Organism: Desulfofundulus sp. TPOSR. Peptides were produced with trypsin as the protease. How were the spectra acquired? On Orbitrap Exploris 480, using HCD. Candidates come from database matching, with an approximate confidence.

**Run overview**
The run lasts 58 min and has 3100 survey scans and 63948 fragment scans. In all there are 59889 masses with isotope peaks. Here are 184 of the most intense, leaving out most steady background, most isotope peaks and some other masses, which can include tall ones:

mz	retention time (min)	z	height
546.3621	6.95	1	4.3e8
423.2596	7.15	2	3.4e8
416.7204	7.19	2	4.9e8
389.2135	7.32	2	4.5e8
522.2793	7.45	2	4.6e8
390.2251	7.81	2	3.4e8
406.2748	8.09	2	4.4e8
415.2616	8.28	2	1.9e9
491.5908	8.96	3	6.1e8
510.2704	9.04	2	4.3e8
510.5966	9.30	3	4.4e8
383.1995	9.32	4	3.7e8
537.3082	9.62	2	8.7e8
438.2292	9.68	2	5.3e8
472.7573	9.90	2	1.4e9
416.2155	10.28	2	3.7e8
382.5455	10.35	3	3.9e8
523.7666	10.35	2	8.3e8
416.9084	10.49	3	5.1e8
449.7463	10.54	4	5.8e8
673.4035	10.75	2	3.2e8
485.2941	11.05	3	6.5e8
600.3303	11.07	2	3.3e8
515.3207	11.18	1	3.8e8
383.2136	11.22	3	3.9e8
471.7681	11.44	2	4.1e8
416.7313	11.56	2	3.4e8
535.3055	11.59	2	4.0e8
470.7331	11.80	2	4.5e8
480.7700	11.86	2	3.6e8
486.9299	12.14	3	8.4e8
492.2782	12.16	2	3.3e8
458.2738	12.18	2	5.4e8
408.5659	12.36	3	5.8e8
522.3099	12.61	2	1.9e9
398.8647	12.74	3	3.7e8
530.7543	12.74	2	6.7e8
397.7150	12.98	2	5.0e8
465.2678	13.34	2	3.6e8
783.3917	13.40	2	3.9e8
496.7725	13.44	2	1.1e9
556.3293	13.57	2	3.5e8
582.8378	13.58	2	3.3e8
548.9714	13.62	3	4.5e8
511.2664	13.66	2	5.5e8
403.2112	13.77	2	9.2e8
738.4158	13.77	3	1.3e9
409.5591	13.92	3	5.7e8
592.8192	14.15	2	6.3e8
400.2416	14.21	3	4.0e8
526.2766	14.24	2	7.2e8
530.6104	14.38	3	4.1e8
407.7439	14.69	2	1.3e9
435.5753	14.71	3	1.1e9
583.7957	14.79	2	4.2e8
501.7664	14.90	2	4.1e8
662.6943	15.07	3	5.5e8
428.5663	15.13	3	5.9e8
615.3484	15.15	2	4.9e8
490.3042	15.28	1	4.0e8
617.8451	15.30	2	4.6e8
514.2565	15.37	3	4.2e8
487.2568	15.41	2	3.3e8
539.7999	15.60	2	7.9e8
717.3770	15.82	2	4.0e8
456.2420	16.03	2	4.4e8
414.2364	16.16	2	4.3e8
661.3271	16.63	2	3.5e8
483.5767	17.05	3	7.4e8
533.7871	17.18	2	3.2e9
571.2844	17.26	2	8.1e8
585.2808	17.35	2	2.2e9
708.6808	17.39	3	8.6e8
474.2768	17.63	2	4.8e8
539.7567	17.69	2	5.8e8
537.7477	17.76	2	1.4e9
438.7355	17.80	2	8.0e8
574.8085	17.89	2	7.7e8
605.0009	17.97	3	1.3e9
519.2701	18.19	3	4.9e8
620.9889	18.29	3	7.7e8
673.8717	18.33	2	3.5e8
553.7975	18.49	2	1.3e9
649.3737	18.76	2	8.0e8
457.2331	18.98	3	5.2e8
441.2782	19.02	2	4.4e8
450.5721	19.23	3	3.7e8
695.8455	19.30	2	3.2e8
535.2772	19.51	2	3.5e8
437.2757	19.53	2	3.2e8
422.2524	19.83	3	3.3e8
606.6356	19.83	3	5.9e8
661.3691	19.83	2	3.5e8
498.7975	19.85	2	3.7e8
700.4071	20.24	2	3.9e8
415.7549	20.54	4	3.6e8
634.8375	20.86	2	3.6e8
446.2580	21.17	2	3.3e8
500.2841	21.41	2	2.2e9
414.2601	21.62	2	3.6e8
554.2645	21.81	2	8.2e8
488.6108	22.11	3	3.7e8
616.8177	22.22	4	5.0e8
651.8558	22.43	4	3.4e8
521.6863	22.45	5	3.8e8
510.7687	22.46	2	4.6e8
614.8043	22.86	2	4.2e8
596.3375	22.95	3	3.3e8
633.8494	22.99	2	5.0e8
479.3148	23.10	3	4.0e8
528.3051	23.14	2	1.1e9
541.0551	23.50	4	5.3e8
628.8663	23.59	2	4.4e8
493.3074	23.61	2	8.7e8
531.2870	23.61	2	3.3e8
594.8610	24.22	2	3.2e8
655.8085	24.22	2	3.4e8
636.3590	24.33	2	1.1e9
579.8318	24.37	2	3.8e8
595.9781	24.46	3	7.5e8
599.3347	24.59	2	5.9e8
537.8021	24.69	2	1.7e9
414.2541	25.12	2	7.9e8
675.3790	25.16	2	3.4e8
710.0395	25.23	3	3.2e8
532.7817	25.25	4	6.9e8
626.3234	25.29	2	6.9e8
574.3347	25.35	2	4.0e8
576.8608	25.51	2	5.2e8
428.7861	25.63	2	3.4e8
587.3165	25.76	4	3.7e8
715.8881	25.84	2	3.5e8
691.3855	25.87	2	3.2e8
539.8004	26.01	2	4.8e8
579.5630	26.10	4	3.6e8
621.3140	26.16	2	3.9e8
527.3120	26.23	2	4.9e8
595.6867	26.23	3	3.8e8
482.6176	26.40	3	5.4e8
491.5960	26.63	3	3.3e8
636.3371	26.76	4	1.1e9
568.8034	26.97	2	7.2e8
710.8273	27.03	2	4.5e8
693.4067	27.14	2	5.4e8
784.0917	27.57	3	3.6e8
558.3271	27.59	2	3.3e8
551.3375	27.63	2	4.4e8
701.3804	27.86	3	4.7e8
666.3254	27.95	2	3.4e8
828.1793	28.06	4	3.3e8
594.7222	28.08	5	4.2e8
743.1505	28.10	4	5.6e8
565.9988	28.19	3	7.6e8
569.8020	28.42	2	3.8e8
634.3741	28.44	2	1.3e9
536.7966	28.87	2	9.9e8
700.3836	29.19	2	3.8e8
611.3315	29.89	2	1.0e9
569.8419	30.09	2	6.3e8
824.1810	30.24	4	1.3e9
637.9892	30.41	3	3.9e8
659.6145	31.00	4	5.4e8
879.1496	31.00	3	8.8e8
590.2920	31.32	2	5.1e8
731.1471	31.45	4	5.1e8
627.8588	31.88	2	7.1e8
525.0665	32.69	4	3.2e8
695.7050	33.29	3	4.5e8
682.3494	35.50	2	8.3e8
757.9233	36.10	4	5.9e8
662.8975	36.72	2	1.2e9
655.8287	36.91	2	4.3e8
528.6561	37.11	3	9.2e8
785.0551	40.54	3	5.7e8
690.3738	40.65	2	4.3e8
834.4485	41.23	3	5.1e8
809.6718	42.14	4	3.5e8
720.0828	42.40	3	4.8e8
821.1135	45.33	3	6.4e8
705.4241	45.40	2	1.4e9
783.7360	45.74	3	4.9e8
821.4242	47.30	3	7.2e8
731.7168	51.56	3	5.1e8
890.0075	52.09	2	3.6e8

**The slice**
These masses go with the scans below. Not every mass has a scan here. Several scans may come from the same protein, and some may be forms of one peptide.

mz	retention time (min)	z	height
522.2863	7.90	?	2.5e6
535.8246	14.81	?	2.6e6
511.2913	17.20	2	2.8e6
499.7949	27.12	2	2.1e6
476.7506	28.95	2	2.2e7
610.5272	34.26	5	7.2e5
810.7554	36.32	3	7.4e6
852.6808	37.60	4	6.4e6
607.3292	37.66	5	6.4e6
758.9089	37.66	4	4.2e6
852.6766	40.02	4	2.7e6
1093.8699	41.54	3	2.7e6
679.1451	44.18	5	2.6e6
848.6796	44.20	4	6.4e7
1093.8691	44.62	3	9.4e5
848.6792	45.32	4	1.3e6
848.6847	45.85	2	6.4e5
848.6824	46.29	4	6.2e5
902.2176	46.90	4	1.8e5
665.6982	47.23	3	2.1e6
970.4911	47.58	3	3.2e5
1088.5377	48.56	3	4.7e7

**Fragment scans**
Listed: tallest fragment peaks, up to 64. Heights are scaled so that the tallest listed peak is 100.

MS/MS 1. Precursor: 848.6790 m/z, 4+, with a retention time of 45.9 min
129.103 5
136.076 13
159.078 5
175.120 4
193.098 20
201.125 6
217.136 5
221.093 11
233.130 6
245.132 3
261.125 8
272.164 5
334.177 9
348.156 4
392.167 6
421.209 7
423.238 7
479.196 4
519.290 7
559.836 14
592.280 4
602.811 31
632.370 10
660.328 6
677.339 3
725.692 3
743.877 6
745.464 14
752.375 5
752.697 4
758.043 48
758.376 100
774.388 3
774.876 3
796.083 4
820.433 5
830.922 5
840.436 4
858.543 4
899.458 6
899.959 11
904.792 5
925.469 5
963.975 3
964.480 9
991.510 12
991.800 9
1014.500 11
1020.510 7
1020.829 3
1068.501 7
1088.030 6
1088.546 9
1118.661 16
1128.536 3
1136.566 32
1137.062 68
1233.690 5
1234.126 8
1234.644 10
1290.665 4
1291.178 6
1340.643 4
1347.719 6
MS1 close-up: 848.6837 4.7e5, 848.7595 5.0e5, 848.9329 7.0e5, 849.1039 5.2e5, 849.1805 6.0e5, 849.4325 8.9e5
Ranking: no peptide assigned

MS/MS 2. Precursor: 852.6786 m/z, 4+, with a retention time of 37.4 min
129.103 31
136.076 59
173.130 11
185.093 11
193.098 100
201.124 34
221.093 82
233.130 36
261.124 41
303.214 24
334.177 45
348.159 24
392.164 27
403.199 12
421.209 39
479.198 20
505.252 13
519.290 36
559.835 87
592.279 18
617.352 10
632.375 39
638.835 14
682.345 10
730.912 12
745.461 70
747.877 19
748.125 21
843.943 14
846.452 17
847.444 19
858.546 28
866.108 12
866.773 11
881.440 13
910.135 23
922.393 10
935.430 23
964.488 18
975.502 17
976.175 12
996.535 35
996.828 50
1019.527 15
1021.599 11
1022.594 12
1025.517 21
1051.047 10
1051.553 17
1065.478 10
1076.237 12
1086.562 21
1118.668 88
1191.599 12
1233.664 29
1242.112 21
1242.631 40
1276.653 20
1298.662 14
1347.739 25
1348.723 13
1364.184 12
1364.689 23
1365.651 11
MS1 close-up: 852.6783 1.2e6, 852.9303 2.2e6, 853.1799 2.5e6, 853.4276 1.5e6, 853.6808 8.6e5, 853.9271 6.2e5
Ranking: unidentified

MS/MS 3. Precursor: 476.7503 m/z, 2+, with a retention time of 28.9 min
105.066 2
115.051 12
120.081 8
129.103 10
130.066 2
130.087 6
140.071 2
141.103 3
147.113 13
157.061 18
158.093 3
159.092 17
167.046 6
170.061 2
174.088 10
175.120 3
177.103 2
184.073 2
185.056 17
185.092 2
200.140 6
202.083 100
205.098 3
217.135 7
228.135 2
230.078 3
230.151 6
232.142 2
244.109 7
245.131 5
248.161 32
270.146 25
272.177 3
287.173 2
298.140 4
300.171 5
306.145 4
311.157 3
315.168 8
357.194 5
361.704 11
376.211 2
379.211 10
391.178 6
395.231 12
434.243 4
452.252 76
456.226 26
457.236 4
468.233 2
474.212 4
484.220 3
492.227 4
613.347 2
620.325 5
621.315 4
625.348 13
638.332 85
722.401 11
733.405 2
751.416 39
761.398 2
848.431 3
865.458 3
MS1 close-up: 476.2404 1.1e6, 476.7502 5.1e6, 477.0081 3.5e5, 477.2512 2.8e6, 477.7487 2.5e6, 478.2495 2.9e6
Ranking: {"SNIWGFTK": 0.99}
Fragment matches: immonium F = 120.081, y1-18 = 129.103, y1-17 = 130.087, y1 = 147.113, immonium W = 159.092, a2 = 174.088, internal GF-28 = 177.103, b2-18 = 184.073, b2-17 = 185.056, internal NI-28 = 200.140, b2 = 202.083, internal GF = 205.098, internal NI = 228.135, y2-18 = 230.151, internal WG = 244.109, y2 = 248.161, internal IW-28 = 272.177, a3 = 287.173, b3-17 = 298.140, internal IW = 300.171, internal GFT = 306.145, y5-17(2+) = 311.157, b3 = 315.168, internal IWG = 357.194, y6(2+) = 376.211, internal WGF = 391.178, y3 = 395.231, y4-18 = 434.243, y4 = 452.252, p-17(2+) = 468.233, b4-17 = 484.220, internal WGFT = 492.227, y5-18 = 620.325, y5 = 638.332, y6-18 = 733.405, y6 = 751.416, y7-17 = 848.431, y7 = 865.458
Probable co-eluting peptide: GGDPFVFGR, charge 2, m/z 476.24; its peaks: b2 = 115.051, y1 = 175.120, b3 = 230.078, y2 = 232.142, y3 = 379.211, y5 = 625.348, y6 = 722.401

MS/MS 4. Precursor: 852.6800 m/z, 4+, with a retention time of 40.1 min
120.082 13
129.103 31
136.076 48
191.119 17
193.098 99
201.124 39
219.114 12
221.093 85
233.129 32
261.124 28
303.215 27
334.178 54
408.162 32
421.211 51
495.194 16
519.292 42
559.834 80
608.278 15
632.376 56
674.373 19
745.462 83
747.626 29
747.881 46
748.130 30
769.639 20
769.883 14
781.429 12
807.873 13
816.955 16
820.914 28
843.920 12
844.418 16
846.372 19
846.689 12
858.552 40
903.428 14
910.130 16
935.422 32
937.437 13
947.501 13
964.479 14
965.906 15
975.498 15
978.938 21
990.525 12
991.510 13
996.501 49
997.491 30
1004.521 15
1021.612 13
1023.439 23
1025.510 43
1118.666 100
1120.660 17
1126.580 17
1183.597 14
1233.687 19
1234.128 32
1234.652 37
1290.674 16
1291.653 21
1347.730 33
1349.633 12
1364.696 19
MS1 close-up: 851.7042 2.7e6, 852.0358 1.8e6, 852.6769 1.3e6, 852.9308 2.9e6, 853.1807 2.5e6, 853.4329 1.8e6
Ranking: none found

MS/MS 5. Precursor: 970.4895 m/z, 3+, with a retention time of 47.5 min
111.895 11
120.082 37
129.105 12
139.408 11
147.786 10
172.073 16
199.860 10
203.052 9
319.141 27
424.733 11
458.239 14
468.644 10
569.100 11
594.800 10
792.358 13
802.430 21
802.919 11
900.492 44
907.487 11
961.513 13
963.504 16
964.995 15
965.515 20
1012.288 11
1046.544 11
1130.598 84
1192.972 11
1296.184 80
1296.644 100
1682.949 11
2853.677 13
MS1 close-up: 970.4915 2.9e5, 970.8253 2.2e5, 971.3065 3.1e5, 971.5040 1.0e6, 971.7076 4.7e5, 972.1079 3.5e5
Ranking: {"NGFPSFPAYEPVPAPPEGYFRLMIGR": 0.90}
Fragment matches: immonium F = 120.082, b2 = 172.073, b3 = 319.141, y14(2+) = 802.430, y16(2+) = 900.492, y17(2+) = 964.995, y18(2+) = 1046.544, y20(2+) = 1130.598, y23(2+) = 1296.184

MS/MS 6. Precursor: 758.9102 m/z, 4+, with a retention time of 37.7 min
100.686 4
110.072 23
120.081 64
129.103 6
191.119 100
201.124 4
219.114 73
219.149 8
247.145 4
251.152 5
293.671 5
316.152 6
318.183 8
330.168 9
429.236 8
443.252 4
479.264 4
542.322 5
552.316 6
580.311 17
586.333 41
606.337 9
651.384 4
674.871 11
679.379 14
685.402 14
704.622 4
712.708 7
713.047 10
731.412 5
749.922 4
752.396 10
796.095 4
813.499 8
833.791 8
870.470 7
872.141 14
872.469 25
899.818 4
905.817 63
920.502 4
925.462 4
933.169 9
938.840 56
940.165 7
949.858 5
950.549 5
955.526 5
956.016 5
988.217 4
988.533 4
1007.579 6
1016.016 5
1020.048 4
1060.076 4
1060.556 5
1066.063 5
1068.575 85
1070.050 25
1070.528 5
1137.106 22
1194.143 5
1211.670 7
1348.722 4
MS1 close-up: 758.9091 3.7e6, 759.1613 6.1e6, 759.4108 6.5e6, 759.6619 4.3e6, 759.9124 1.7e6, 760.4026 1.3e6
Ranking: {"AFVTDLIHPEAVFMLHGFGHKVPVQSR": 0.99}
Fragment matches: immonium H = 110.072, immonium F = 120.081, a2 = 191.119, internal VT = 201.124, b2 = 219.114, internal FV-28 = 219.149, internal FV = 247.145, internal IH = 251.152, y5(2+) = 293.671, internal VTD = 316.152, b3 = 318.183, internal TDL = 330.168, internal VTDL = 429.236, internal TDLI = 443.252, internal DLIH = 479.264, y5 = 586.333, y11(2+) = 606.337, y12(2+) = 674.871, y6 = 685.402, y19(3+) = 712.708, y19(3+) isotope = 713.047, y13(2+) = 731.412, y21(3+) = 796.095, y7 = 813.499, y22(3+) = 833.791, y15(2+) = 870.470, y23(3+) = 872.141, y23(3+) isotope = 872.469, y24(3+) = 905.817, y25(3+) = 938.840, y8 = 950.549, y17(2+) = 955.526, y9 = 1007.579, y18(2+) = 1020.048, y19(2+) = 1068.575, y20(2+) = 1137.106, y11 = 1211.670, y12 = 1348.722

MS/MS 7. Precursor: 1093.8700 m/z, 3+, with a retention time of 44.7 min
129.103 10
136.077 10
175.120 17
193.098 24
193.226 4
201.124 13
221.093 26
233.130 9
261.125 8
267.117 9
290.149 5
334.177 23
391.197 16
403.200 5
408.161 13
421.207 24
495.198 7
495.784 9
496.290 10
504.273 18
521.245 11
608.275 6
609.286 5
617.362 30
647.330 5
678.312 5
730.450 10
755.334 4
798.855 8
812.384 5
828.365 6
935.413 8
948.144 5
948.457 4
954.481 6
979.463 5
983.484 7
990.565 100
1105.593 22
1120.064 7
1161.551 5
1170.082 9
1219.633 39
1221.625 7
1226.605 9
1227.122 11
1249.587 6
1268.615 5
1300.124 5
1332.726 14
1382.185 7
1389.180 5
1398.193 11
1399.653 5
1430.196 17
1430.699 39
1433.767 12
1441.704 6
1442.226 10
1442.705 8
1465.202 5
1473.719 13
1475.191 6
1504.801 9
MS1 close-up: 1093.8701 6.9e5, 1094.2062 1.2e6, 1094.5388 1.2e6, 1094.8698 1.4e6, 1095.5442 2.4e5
Ranking: unidentified

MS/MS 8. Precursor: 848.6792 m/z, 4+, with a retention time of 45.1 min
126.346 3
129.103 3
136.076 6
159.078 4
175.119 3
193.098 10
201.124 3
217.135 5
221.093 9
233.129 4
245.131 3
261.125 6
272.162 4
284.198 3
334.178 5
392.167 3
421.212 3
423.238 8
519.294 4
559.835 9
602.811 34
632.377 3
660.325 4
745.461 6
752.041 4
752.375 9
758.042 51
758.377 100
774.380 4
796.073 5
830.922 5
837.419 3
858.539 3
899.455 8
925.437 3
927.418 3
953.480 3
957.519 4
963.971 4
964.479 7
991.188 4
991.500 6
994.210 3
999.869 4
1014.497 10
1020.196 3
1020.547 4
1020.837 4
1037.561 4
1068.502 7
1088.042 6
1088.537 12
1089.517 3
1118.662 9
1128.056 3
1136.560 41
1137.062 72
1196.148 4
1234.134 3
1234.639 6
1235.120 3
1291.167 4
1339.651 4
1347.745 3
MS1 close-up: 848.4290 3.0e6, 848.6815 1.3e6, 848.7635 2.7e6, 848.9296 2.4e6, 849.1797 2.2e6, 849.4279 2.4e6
Ranking: no confident match

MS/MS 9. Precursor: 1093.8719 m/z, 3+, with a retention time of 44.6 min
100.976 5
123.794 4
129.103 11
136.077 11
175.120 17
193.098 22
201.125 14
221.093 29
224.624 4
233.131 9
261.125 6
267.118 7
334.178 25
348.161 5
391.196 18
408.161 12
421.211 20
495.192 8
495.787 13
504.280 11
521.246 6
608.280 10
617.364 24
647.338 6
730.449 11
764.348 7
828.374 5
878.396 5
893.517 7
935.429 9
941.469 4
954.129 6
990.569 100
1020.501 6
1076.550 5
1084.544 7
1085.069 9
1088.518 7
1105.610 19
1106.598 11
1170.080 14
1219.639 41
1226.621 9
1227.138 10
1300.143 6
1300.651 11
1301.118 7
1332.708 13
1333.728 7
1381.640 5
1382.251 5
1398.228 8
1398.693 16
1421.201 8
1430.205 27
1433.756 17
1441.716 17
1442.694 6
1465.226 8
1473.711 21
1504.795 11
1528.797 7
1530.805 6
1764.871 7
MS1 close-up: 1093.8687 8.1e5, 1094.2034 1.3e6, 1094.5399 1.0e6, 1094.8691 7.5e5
Ranking: unknown

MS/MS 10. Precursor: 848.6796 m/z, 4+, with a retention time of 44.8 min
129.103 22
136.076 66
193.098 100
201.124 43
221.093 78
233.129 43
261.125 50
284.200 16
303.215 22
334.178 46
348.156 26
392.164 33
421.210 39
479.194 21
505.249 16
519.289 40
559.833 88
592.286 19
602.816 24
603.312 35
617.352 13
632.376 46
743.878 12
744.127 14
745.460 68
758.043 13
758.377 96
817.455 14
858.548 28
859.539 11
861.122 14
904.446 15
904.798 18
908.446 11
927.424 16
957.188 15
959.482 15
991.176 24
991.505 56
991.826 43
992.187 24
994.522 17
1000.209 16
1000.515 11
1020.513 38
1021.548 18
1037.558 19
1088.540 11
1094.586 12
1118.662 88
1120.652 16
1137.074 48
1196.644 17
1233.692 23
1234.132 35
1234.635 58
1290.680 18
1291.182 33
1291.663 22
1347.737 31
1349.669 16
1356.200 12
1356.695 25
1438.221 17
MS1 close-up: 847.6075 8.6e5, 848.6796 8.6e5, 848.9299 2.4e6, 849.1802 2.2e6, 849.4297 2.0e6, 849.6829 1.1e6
Ranking: unknown

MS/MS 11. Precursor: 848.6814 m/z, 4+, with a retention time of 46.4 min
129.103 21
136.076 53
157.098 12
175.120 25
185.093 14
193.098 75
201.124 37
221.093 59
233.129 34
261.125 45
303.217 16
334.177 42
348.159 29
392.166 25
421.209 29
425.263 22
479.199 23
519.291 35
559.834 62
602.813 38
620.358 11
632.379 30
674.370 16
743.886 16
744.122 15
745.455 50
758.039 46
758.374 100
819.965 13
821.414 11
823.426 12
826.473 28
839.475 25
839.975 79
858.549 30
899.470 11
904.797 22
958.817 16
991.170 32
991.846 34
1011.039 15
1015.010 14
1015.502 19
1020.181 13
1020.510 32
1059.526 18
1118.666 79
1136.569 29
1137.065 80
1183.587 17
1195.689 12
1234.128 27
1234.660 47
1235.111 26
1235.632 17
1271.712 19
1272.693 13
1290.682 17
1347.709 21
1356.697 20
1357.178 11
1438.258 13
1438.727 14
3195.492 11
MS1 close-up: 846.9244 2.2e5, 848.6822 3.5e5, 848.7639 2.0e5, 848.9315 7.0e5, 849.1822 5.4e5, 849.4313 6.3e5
Ranking: unknown

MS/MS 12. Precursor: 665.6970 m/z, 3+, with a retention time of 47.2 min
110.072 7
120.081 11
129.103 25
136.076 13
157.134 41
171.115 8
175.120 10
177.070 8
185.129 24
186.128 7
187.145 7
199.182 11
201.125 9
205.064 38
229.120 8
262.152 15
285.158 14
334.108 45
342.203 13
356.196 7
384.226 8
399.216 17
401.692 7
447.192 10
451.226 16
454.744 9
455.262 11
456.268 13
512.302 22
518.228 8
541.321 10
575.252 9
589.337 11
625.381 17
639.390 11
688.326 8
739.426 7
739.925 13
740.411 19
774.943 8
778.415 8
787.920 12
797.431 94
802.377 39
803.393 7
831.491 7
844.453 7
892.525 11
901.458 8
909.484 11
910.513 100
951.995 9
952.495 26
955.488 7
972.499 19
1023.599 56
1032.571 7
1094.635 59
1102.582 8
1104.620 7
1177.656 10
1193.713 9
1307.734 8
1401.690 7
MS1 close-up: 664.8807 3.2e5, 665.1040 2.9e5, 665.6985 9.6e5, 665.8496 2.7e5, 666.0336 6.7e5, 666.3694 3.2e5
Ranking: {"M(ox)GQ(deam)LAGLNVAIIGDILHSR": 0.99}
Fragment matches: immonium H = 110.072, internal LA-28 = 157.134, internal GL = 171.115, y1 = 175.120, a2 = 177.070, internal LA = 185.129, internal DI-28 = 201.125, b2 = 205.064, internal DI = 229.120, y2 = 262.152, internal GLN = 285.158, b3 = 334.108, internal DIL = 342.203, internal AGLN = 356.196, internal GLNV = 384.226, y3 = 399.216, b4 = 447.192, y4 = 512.302, b5 = 518.228, b6 = 575.252, y5 = 625.381, b7 = 688.326, y14(2+) = 739.426, y6 = 740.411, y15(2+) = 774.943, y7 = 797.431, b8 = 802.377, y16(2+) = 831.491, b9 = 901.458, y8 = 910.513, b10 = 972.499, y9 = 1023.599, y10 = 1094.635, y11 = 1193.713, y12 = 1307.734

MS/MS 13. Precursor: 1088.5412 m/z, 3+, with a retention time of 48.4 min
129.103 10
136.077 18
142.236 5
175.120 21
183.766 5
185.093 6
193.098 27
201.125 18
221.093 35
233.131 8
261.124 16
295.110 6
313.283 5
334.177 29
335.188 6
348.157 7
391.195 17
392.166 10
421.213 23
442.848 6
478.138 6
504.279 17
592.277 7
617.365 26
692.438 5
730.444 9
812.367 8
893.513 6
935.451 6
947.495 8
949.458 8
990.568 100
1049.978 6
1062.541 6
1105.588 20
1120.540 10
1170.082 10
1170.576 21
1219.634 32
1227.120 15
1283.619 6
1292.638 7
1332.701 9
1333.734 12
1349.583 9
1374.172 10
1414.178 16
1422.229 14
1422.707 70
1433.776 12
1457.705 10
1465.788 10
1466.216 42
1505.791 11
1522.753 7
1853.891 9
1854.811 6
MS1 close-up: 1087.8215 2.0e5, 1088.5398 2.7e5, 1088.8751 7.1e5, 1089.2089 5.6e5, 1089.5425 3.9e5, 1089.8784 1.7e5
Ranking: unassigned

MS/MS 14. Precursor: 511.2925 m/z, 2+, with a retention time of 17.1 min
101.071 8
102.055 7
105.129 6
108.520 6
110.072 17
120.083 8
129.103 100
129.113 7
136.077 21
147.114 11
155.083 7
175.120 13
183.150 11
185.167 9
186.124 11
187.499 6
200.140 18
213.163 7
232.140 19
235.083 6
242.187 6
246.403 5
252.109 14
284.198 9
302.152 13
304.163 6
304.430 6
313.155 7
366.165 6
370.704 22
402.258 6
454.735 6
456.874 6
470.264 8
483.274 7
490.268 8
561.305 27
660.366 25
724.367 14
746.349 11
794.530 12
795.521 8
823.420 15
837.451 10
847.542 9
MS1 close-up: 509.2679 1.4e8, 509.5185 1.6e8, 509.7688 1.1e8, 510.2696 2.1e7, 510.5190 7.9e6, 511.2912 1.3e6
Ranking: unidentified

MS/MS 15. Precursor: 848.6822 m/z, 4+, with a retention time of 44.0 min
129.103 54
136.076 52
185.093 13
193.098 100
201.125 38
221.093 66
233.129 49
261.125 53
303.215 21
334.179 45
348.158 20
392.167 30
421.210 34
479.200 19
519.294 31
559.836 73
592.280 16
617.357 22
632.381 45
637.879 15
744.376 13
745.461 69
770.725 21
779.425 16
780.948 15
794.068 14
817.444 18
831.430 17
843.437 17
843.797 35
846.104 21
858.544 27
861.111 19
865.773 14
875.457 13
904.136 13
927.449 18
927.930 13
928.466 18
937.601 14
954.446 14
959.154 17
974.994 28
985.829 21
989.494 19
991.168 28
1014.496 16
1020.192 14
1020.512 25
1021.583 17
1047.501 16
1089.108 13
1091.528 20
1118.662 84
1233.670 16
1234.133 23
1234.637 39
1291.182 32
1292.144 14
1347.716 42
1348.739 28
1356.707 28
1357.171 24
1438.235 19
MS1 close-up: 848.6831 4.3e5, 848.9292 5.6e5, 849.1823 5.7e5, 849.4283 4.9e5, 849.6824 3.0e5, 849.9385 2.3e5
Ranking: not identified

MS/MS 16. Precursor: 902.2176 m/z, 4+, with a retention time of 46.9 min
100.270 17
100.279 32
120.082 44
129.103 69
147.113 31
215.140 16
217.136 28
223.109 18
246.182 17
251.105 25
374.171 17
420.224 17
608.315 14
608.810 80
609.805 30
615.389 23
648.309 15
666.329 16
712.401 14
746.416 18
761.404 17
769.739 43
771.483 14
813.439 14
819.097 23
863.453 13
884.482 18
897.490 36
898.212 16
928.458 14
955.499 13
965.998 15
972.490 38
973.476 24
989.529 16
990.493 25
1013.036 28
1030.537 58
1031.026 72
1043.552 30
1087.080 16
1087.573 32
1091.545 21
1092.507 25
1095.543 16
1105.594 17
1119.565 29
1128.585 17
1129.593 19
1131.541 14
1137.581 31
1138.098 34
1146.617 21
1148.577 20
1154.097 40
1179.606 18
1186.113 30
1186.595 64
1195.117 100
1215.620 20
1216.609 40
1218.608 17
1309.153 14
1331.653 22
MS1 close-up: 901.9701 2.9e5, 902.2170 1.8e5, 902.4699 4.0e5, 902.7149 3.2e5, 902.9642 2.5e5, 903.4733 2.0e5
Ranking: {"KFGSPMITNDGVTIAREIELTDPLEN(deam)M(ox)GAQLVK as its M+1 isotope": 0.85}
Fragment matches: immonium F = 120.082, y1-18 = 129.103, y1 = 147.113, internal IT = 215.140, y2 = 246.182, b4 = 420.224, y11(2+) = 608.810, y6 = 615.389, b6 = 648.309, y12(2+) = 666.329, b7 = 761.404, b18(2+) = 965.998, b19(2+) = 1030.537, b20(2+) = 1087.080, b20(2+) isotope = 1087.573, y30(3+) = 1091.545, y10 = 1119.565, b21-18(2+) = 1128.585, b21(2+) = 1137.581, y21(2+) = 1179.606, b22-18(2+) = 1186.113, b22-17(2+) = 1186.595, b22(2+) = 1195.117, y11 = 1216.609, y12 = 1331.653

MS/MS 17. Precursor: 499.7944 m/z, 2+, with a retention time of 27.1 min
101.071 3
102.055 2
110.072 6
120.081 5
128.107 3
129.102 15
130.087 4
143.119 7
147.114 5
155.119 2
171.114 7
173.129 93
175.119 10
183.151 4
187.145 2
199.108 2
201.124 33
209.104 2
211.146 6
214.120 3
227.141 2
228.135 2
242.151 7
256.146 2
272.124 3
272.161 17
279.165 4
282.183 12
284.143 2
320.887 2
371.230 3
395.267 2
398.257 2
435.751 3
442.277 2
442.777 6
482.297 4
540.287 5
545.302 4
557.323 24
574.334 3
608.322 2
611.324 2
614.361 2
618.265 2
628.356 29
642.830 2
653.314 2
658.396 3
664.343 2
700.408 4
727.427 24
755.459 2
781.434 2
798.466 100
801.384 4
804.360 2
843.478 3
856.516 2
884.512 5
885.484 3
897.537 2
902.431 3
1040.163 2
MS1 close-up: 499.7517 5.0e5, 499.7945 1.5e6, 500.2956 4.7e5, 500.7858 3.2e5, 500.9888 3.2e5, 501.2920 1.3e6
Ranking: {"TVAVAPWVR": 0.99}
Fragment matches: internal VA-28 = 143.119, internal VA = 171.114, a2 = 173.129, y1 = 175.119, b2 = 201.124, internal AVA = 242.151, internal PW-28 = 256.146, b3 = 272.161, y4(2+) = 279.165, internal PW = 284.143, b4 = 371.230, y4-17 = 540.287, y4 = 557.323, y5-17 = 611.324, y5 = 628.356, y6 = 727.427, y7-17 = 781.434, y7 = 798.466, y8 = 897.537

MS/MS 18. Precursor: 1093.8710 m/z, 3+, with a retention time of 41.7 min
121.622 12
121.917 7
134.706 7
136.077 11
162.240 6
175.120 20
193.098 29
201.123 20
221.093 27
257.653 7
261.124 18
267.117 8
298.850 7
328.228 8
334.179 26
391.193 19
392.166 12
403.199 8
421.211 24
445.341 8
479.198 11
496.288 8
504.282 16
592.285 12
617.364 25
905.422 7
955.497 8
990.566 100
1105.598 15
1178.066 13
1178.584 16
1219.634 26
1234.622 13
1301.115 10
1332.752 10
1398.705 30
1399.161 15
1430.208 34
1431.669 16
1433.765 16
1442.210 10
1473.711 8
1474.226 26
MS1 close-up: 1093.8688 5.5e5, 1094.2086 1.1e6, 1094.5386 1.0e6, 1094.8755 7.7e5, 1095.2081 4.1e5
Ranking: not identified

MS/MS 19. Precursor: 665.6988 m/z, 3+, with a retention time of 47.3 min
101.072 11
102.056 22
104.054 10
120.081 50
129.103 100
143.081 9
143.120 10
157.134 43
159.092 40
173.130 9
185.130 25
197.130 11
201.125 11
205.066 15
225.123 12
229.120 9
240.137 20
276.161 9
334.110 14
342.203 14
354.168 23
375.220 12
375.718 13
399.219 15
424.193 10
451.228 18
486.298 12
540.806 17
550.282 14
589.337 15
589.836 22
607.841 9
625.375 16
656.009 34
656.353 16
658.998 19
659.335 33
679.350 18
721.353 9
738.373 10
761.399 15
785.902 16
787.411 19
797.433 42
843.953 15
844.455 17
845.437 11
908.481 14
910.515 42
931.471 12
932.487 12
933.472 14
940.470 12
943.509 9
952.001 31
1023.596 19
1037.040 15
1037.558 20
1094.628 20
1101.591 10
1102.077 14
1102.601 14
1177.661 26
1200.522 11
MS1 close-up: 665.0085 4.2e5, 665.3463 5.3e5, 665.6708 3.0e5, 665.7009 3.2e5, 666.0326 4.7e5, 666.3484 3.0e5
The same precursor as scan 12 and at about the same time. Recurring here: scan 12's b2, b3, y5, y7, y8, y9 and y10.
Ranking: {"M(ox)GQ(deam)LAGLNVAIIGDILHSR": 0.55, "M(ox)GQLAGLN(deam)VAIIGDILHSR": 0.05}
Fragment matches (top candidate): immonium M = 104.054, b2 = 205.066, b3 = 334.110, y7(2+) = 399.219, y5 = 625.375, y7 = 797.433, y8 = 910.515, y9 = 1023.596, y10 = 1094.628

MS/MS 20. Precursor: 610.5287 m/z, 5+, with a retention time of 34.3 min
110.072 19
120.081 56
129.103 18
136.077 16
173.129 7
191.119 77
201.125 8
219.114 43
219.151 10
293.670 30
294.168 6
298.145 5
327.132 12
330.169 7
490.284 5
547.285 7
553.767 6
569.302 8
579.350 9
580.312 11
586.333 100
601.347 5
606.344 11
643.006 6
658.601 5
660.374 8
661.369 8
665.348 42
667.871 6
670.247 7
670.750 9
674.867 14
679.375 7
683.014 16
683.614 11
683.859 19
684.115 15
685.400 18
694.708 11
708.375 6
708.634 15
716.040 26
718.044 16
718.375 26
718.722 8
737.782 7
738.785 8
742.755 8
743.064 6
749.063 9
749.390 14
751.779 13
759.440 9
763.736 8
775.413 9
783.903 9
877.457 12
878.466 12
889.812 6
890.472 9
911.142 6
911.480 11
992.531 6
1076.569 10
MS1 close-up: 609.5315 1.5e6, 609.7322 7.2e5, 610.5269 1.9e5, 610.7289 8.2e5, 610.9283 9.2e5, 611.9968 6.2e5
Against scan 6, this peptide measures about 16.00 Da heavier. The peaks in common include scan 6's b2, y5, y5(2+), y6, y11(2+) and y12(2+). Shifted by that mass, divided by the ion's charge: that scan's y15(2+) to 878.466, y19(2+) to 1076.569, y19(3+) to 718.044, y23(3+) to 877.457, y24(3+) to 911.142.
Ranking: {"AFVTDLIHPEAVFM(ox)LHGFGHKVPVQSR": 0.90}
Fragment matches: immonium H = 110.072, immonium F = 120.081, internal VT-28 = 173.129, a2 = 191.119, internal VT = 201.125, b2 = 219.114, y5(2+) = 293.670, internal TDL = 330.169, y5-17 = 569.302, y5 = 586.333, y11(2+) = 606.344, y12(2+) = 674.867, y6 = 685.400, y19(3+) = 718.044, y19(3+) isotope = 718.375, y20(3+) = 763.736, y23(3+) = 877.457, y15(2+) = 878.466, y24(3+) = 911.142, y24(3+) isotope = 911.480, y19(2+) = 1076.569

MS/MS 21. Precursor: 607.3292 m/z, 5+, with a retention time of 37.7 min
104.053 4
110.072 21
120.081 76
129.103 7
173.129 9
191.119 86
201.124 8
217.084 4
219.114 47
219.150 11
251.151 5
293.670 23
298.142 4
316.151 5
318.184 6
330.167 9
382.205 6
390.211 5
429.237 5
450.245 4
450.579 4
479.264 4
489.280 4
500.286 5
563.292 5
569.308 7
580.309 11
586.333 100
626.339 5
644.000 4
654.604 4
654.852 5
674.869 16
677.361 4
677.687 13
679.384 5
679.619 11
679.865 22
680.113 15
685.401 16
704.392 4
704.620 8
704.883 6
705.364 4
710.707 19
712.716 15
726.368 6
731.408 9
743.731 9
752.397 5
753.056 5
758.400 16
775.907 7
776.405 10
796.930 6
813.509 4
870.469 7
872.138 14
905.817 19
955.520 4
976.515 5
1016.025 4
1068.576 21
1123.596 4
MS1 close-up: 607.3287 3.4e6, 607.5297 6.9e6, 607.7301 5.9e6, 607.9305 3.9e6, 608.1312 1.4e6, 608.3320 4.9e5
Same neutral mass as scan 6, at another charge and at about the same time. Recurring here: scan 6's y12(2+), y13(2+), y15(2+), y17(2+), y19(2+), y19(3+), y23(3+) and y24(3+).
Ranking: {"AFVTDLIHPEAVFMLHGFGHKVPVQSR": 0.99}
Fragment matches: immonium M = 104.053, immonium H = 110.072, immonium F = 120.081, internal VT-28 = 173.129, a2 = 191.119, internal VT = 201.124, internal TD = 217.084, b2 = 219.114, internal IH = 251.151, y5(2+) = 293.670, internal PEA = 298.142, internal VTD = 316.151, b3 = 318.184, internal TDL = 330.167, y3 = 390.211, internal VTDL = 429.237, y12(3+) = 450.245, y12(3+) isotope = 450.579, internal DLIH = 479.264, y4 = 489.280, y5-17 = 569.308, y5 = 586.333, y12(2+) = 674.869, y6 = 685.401, y19(3+) = 712.716, y13(2+) = 731.408, y20(3+) = 758.400, y14(2+) = 796.930, y7 = 813.509, y15(2+) = 870.469, y23(3+) = 872.138, y24(3+) = 905.817, y17(2+) = 955.520, y19(2+) = 1068.576, b10 = 1123.596

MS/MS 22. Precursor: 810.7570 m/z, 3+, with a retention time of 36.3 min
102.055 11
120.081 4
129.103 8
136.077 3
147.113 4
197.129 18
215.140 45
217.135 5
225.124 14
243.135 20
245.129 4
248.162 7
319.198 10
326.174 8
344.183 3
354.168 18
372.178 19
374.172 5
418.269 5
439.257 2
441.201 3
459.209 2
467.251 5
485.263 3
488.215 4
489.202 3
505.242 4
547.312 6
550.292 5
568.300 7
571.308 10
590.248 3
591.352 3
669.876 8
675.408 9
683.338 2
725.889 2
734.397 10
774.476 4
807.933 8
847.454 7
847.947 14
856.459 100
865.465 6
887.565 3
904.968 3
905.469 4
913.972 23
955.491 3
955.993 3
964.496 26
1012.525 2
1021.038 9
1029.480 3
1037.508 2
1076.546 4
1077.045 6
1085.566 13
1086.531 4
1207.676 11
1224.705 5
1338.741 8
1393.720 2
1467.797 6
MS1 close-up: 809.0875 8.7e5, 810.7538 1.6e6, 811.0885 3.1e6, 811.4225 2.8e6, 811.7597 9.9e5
Ranking: {"EIELTDPLEN(deam)MGAQLVKEVATK as its M+1 isotope": 0.70, "EIELTDPLENMGAQ(deam)LVKEVATK as its M+1 isotope": 0.15}
Fragment matches (top candidate): a1 = 102.055, y1-18 = 129.103, y1 = 147.113, a2 = 215.140, b2-18 = 225.124, b2 = 243.135, y2 = 248.162, y3 = 319.198, internal DPL = 326.174, a3 = 344.183, b3-18 = 354.168, b3 = 372.178, y4 = 418.269, internal ELTD = 459.209, b4-18 = 467.251, b4 = 485.263, internal LEN(deam)M = 489.202, y5 = 547.312, b5-18 = 568.300, y6 = 675.408, y7 = 774.476, y15-17(2+) = 807.933, y16-17(2+) = 856.459, y8 = 887.565, y17-17(2+) = 913.972, y18-17(2+) = 964.496, y19-17(2+) = 1021.038, y20-17(2+) = 1085.566

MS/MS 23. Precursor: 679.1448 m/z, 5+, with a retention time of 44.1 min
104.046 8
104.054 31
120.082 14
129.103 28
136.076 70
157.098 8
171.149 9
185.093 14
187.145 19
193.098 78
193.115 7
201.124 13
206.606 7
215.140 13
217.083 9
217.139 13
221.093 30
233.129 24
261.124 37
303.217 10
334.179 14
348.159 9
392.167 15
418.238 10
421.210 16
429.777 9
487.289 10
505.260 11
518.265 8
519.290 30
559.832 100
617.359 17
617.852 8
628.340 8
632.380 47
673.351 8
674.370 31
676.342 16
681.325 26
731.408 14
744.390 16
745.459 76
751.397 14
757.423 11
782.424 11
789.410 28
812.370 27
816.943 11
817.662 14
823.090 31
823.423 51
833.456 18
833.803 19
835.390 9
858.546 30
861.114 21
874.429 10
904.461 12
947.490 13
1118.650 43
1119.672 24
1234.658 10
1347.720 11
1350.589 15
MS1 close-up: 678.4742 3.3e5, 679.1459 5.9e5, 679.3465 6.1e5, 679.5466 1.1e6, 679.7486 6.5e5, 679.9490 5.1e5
Ranking: unidentified

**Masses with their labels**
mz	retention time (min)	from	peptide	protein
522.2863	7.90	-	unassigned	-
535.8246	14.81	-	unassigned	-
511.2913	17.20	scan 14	unassigned	-
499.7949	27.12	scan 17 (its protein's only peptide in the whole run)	TVAVAPWVR	Predicted metal-binding protein (A0A1M6M6S2) (rests on one peptide)
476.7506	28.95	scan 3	SNIWGFTK	pyrB
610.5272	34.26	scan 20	AFVTDLIHPEAVFM(ox)LHGFGHKVPVQSR	Thiosulfate reductase / polysulfide reductase chain A (A0A1M6AHT1)
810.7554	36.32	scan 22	EIELTDPLEN(deam)MGAQLVKEVATK as its M+1 isotope (uncertain)	a variant or close relative of groEL
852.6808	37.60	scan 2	unassigned	-
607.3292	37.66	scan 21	AFVTDLIHPEAVFMLHGFGHKVPVQSR	Thiosulfate reductase / polysulfide reductase chain A (A0A1M6AHT1)
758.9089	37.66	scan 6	AFVTDLIHPEAVFMLHGFGHKVPVQSR	Thiosulfate reductase / polysulfide reductase chain A (A0A1M6AHT1)
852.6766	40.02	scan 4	unassigned	-
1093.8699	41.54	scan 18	unassigned	-
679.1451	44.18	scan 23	unassigned	-
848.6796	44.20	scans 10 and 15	unassigned	-
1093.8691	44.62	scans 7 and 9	unassigned	-
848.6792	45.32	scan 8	unassigned	-
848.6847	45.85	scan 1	unassigned	-
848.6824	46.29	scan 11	unassigned	-
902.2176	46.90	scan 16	KFGSPMITNDGVTIAREIELTDPLEN(deam)M(ox)GAQLVK as its M+1 isotope	a variant or close relative of groEL
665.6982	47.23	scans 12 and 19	M(ox)GQ(deam)LAGLNVAIIGDILHSR	pyrB
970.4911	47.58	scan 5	NGFPSFPAYEPVPAPPEGYFRLMIGR	Thiosulfate reductase / polysulfide reductase chain A (A0A1M6AHT1)
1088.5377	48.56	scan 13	unassigned	-

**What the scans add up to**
- Scans 3 and 12: 2 peptides of Aspartate carbamoyltransferase (pyrB, A0A1M6BSZ0, Desulfofundulus thermosubterraneus). These scans cover residues 152-170 and 174-181 of its 311 residues. Scan 19 may belong here too.
- Scans 5, 6, 20 and 21: 2 peptides of Thiosulfate reductase / polysulfide reductase chain A (SAMN02745219_00144, A0A1M6AHT1, Desulfofundulus thermosubterraneus). These scans cover residues 552-577 and 632-658 of its 694 residues.
- Scans 16 and 22: 2 peptides of Chaperonin GroEL (groEL, A0A1M6E6S5, Desulfofundulus thermosubterraneus) or of its close relatives.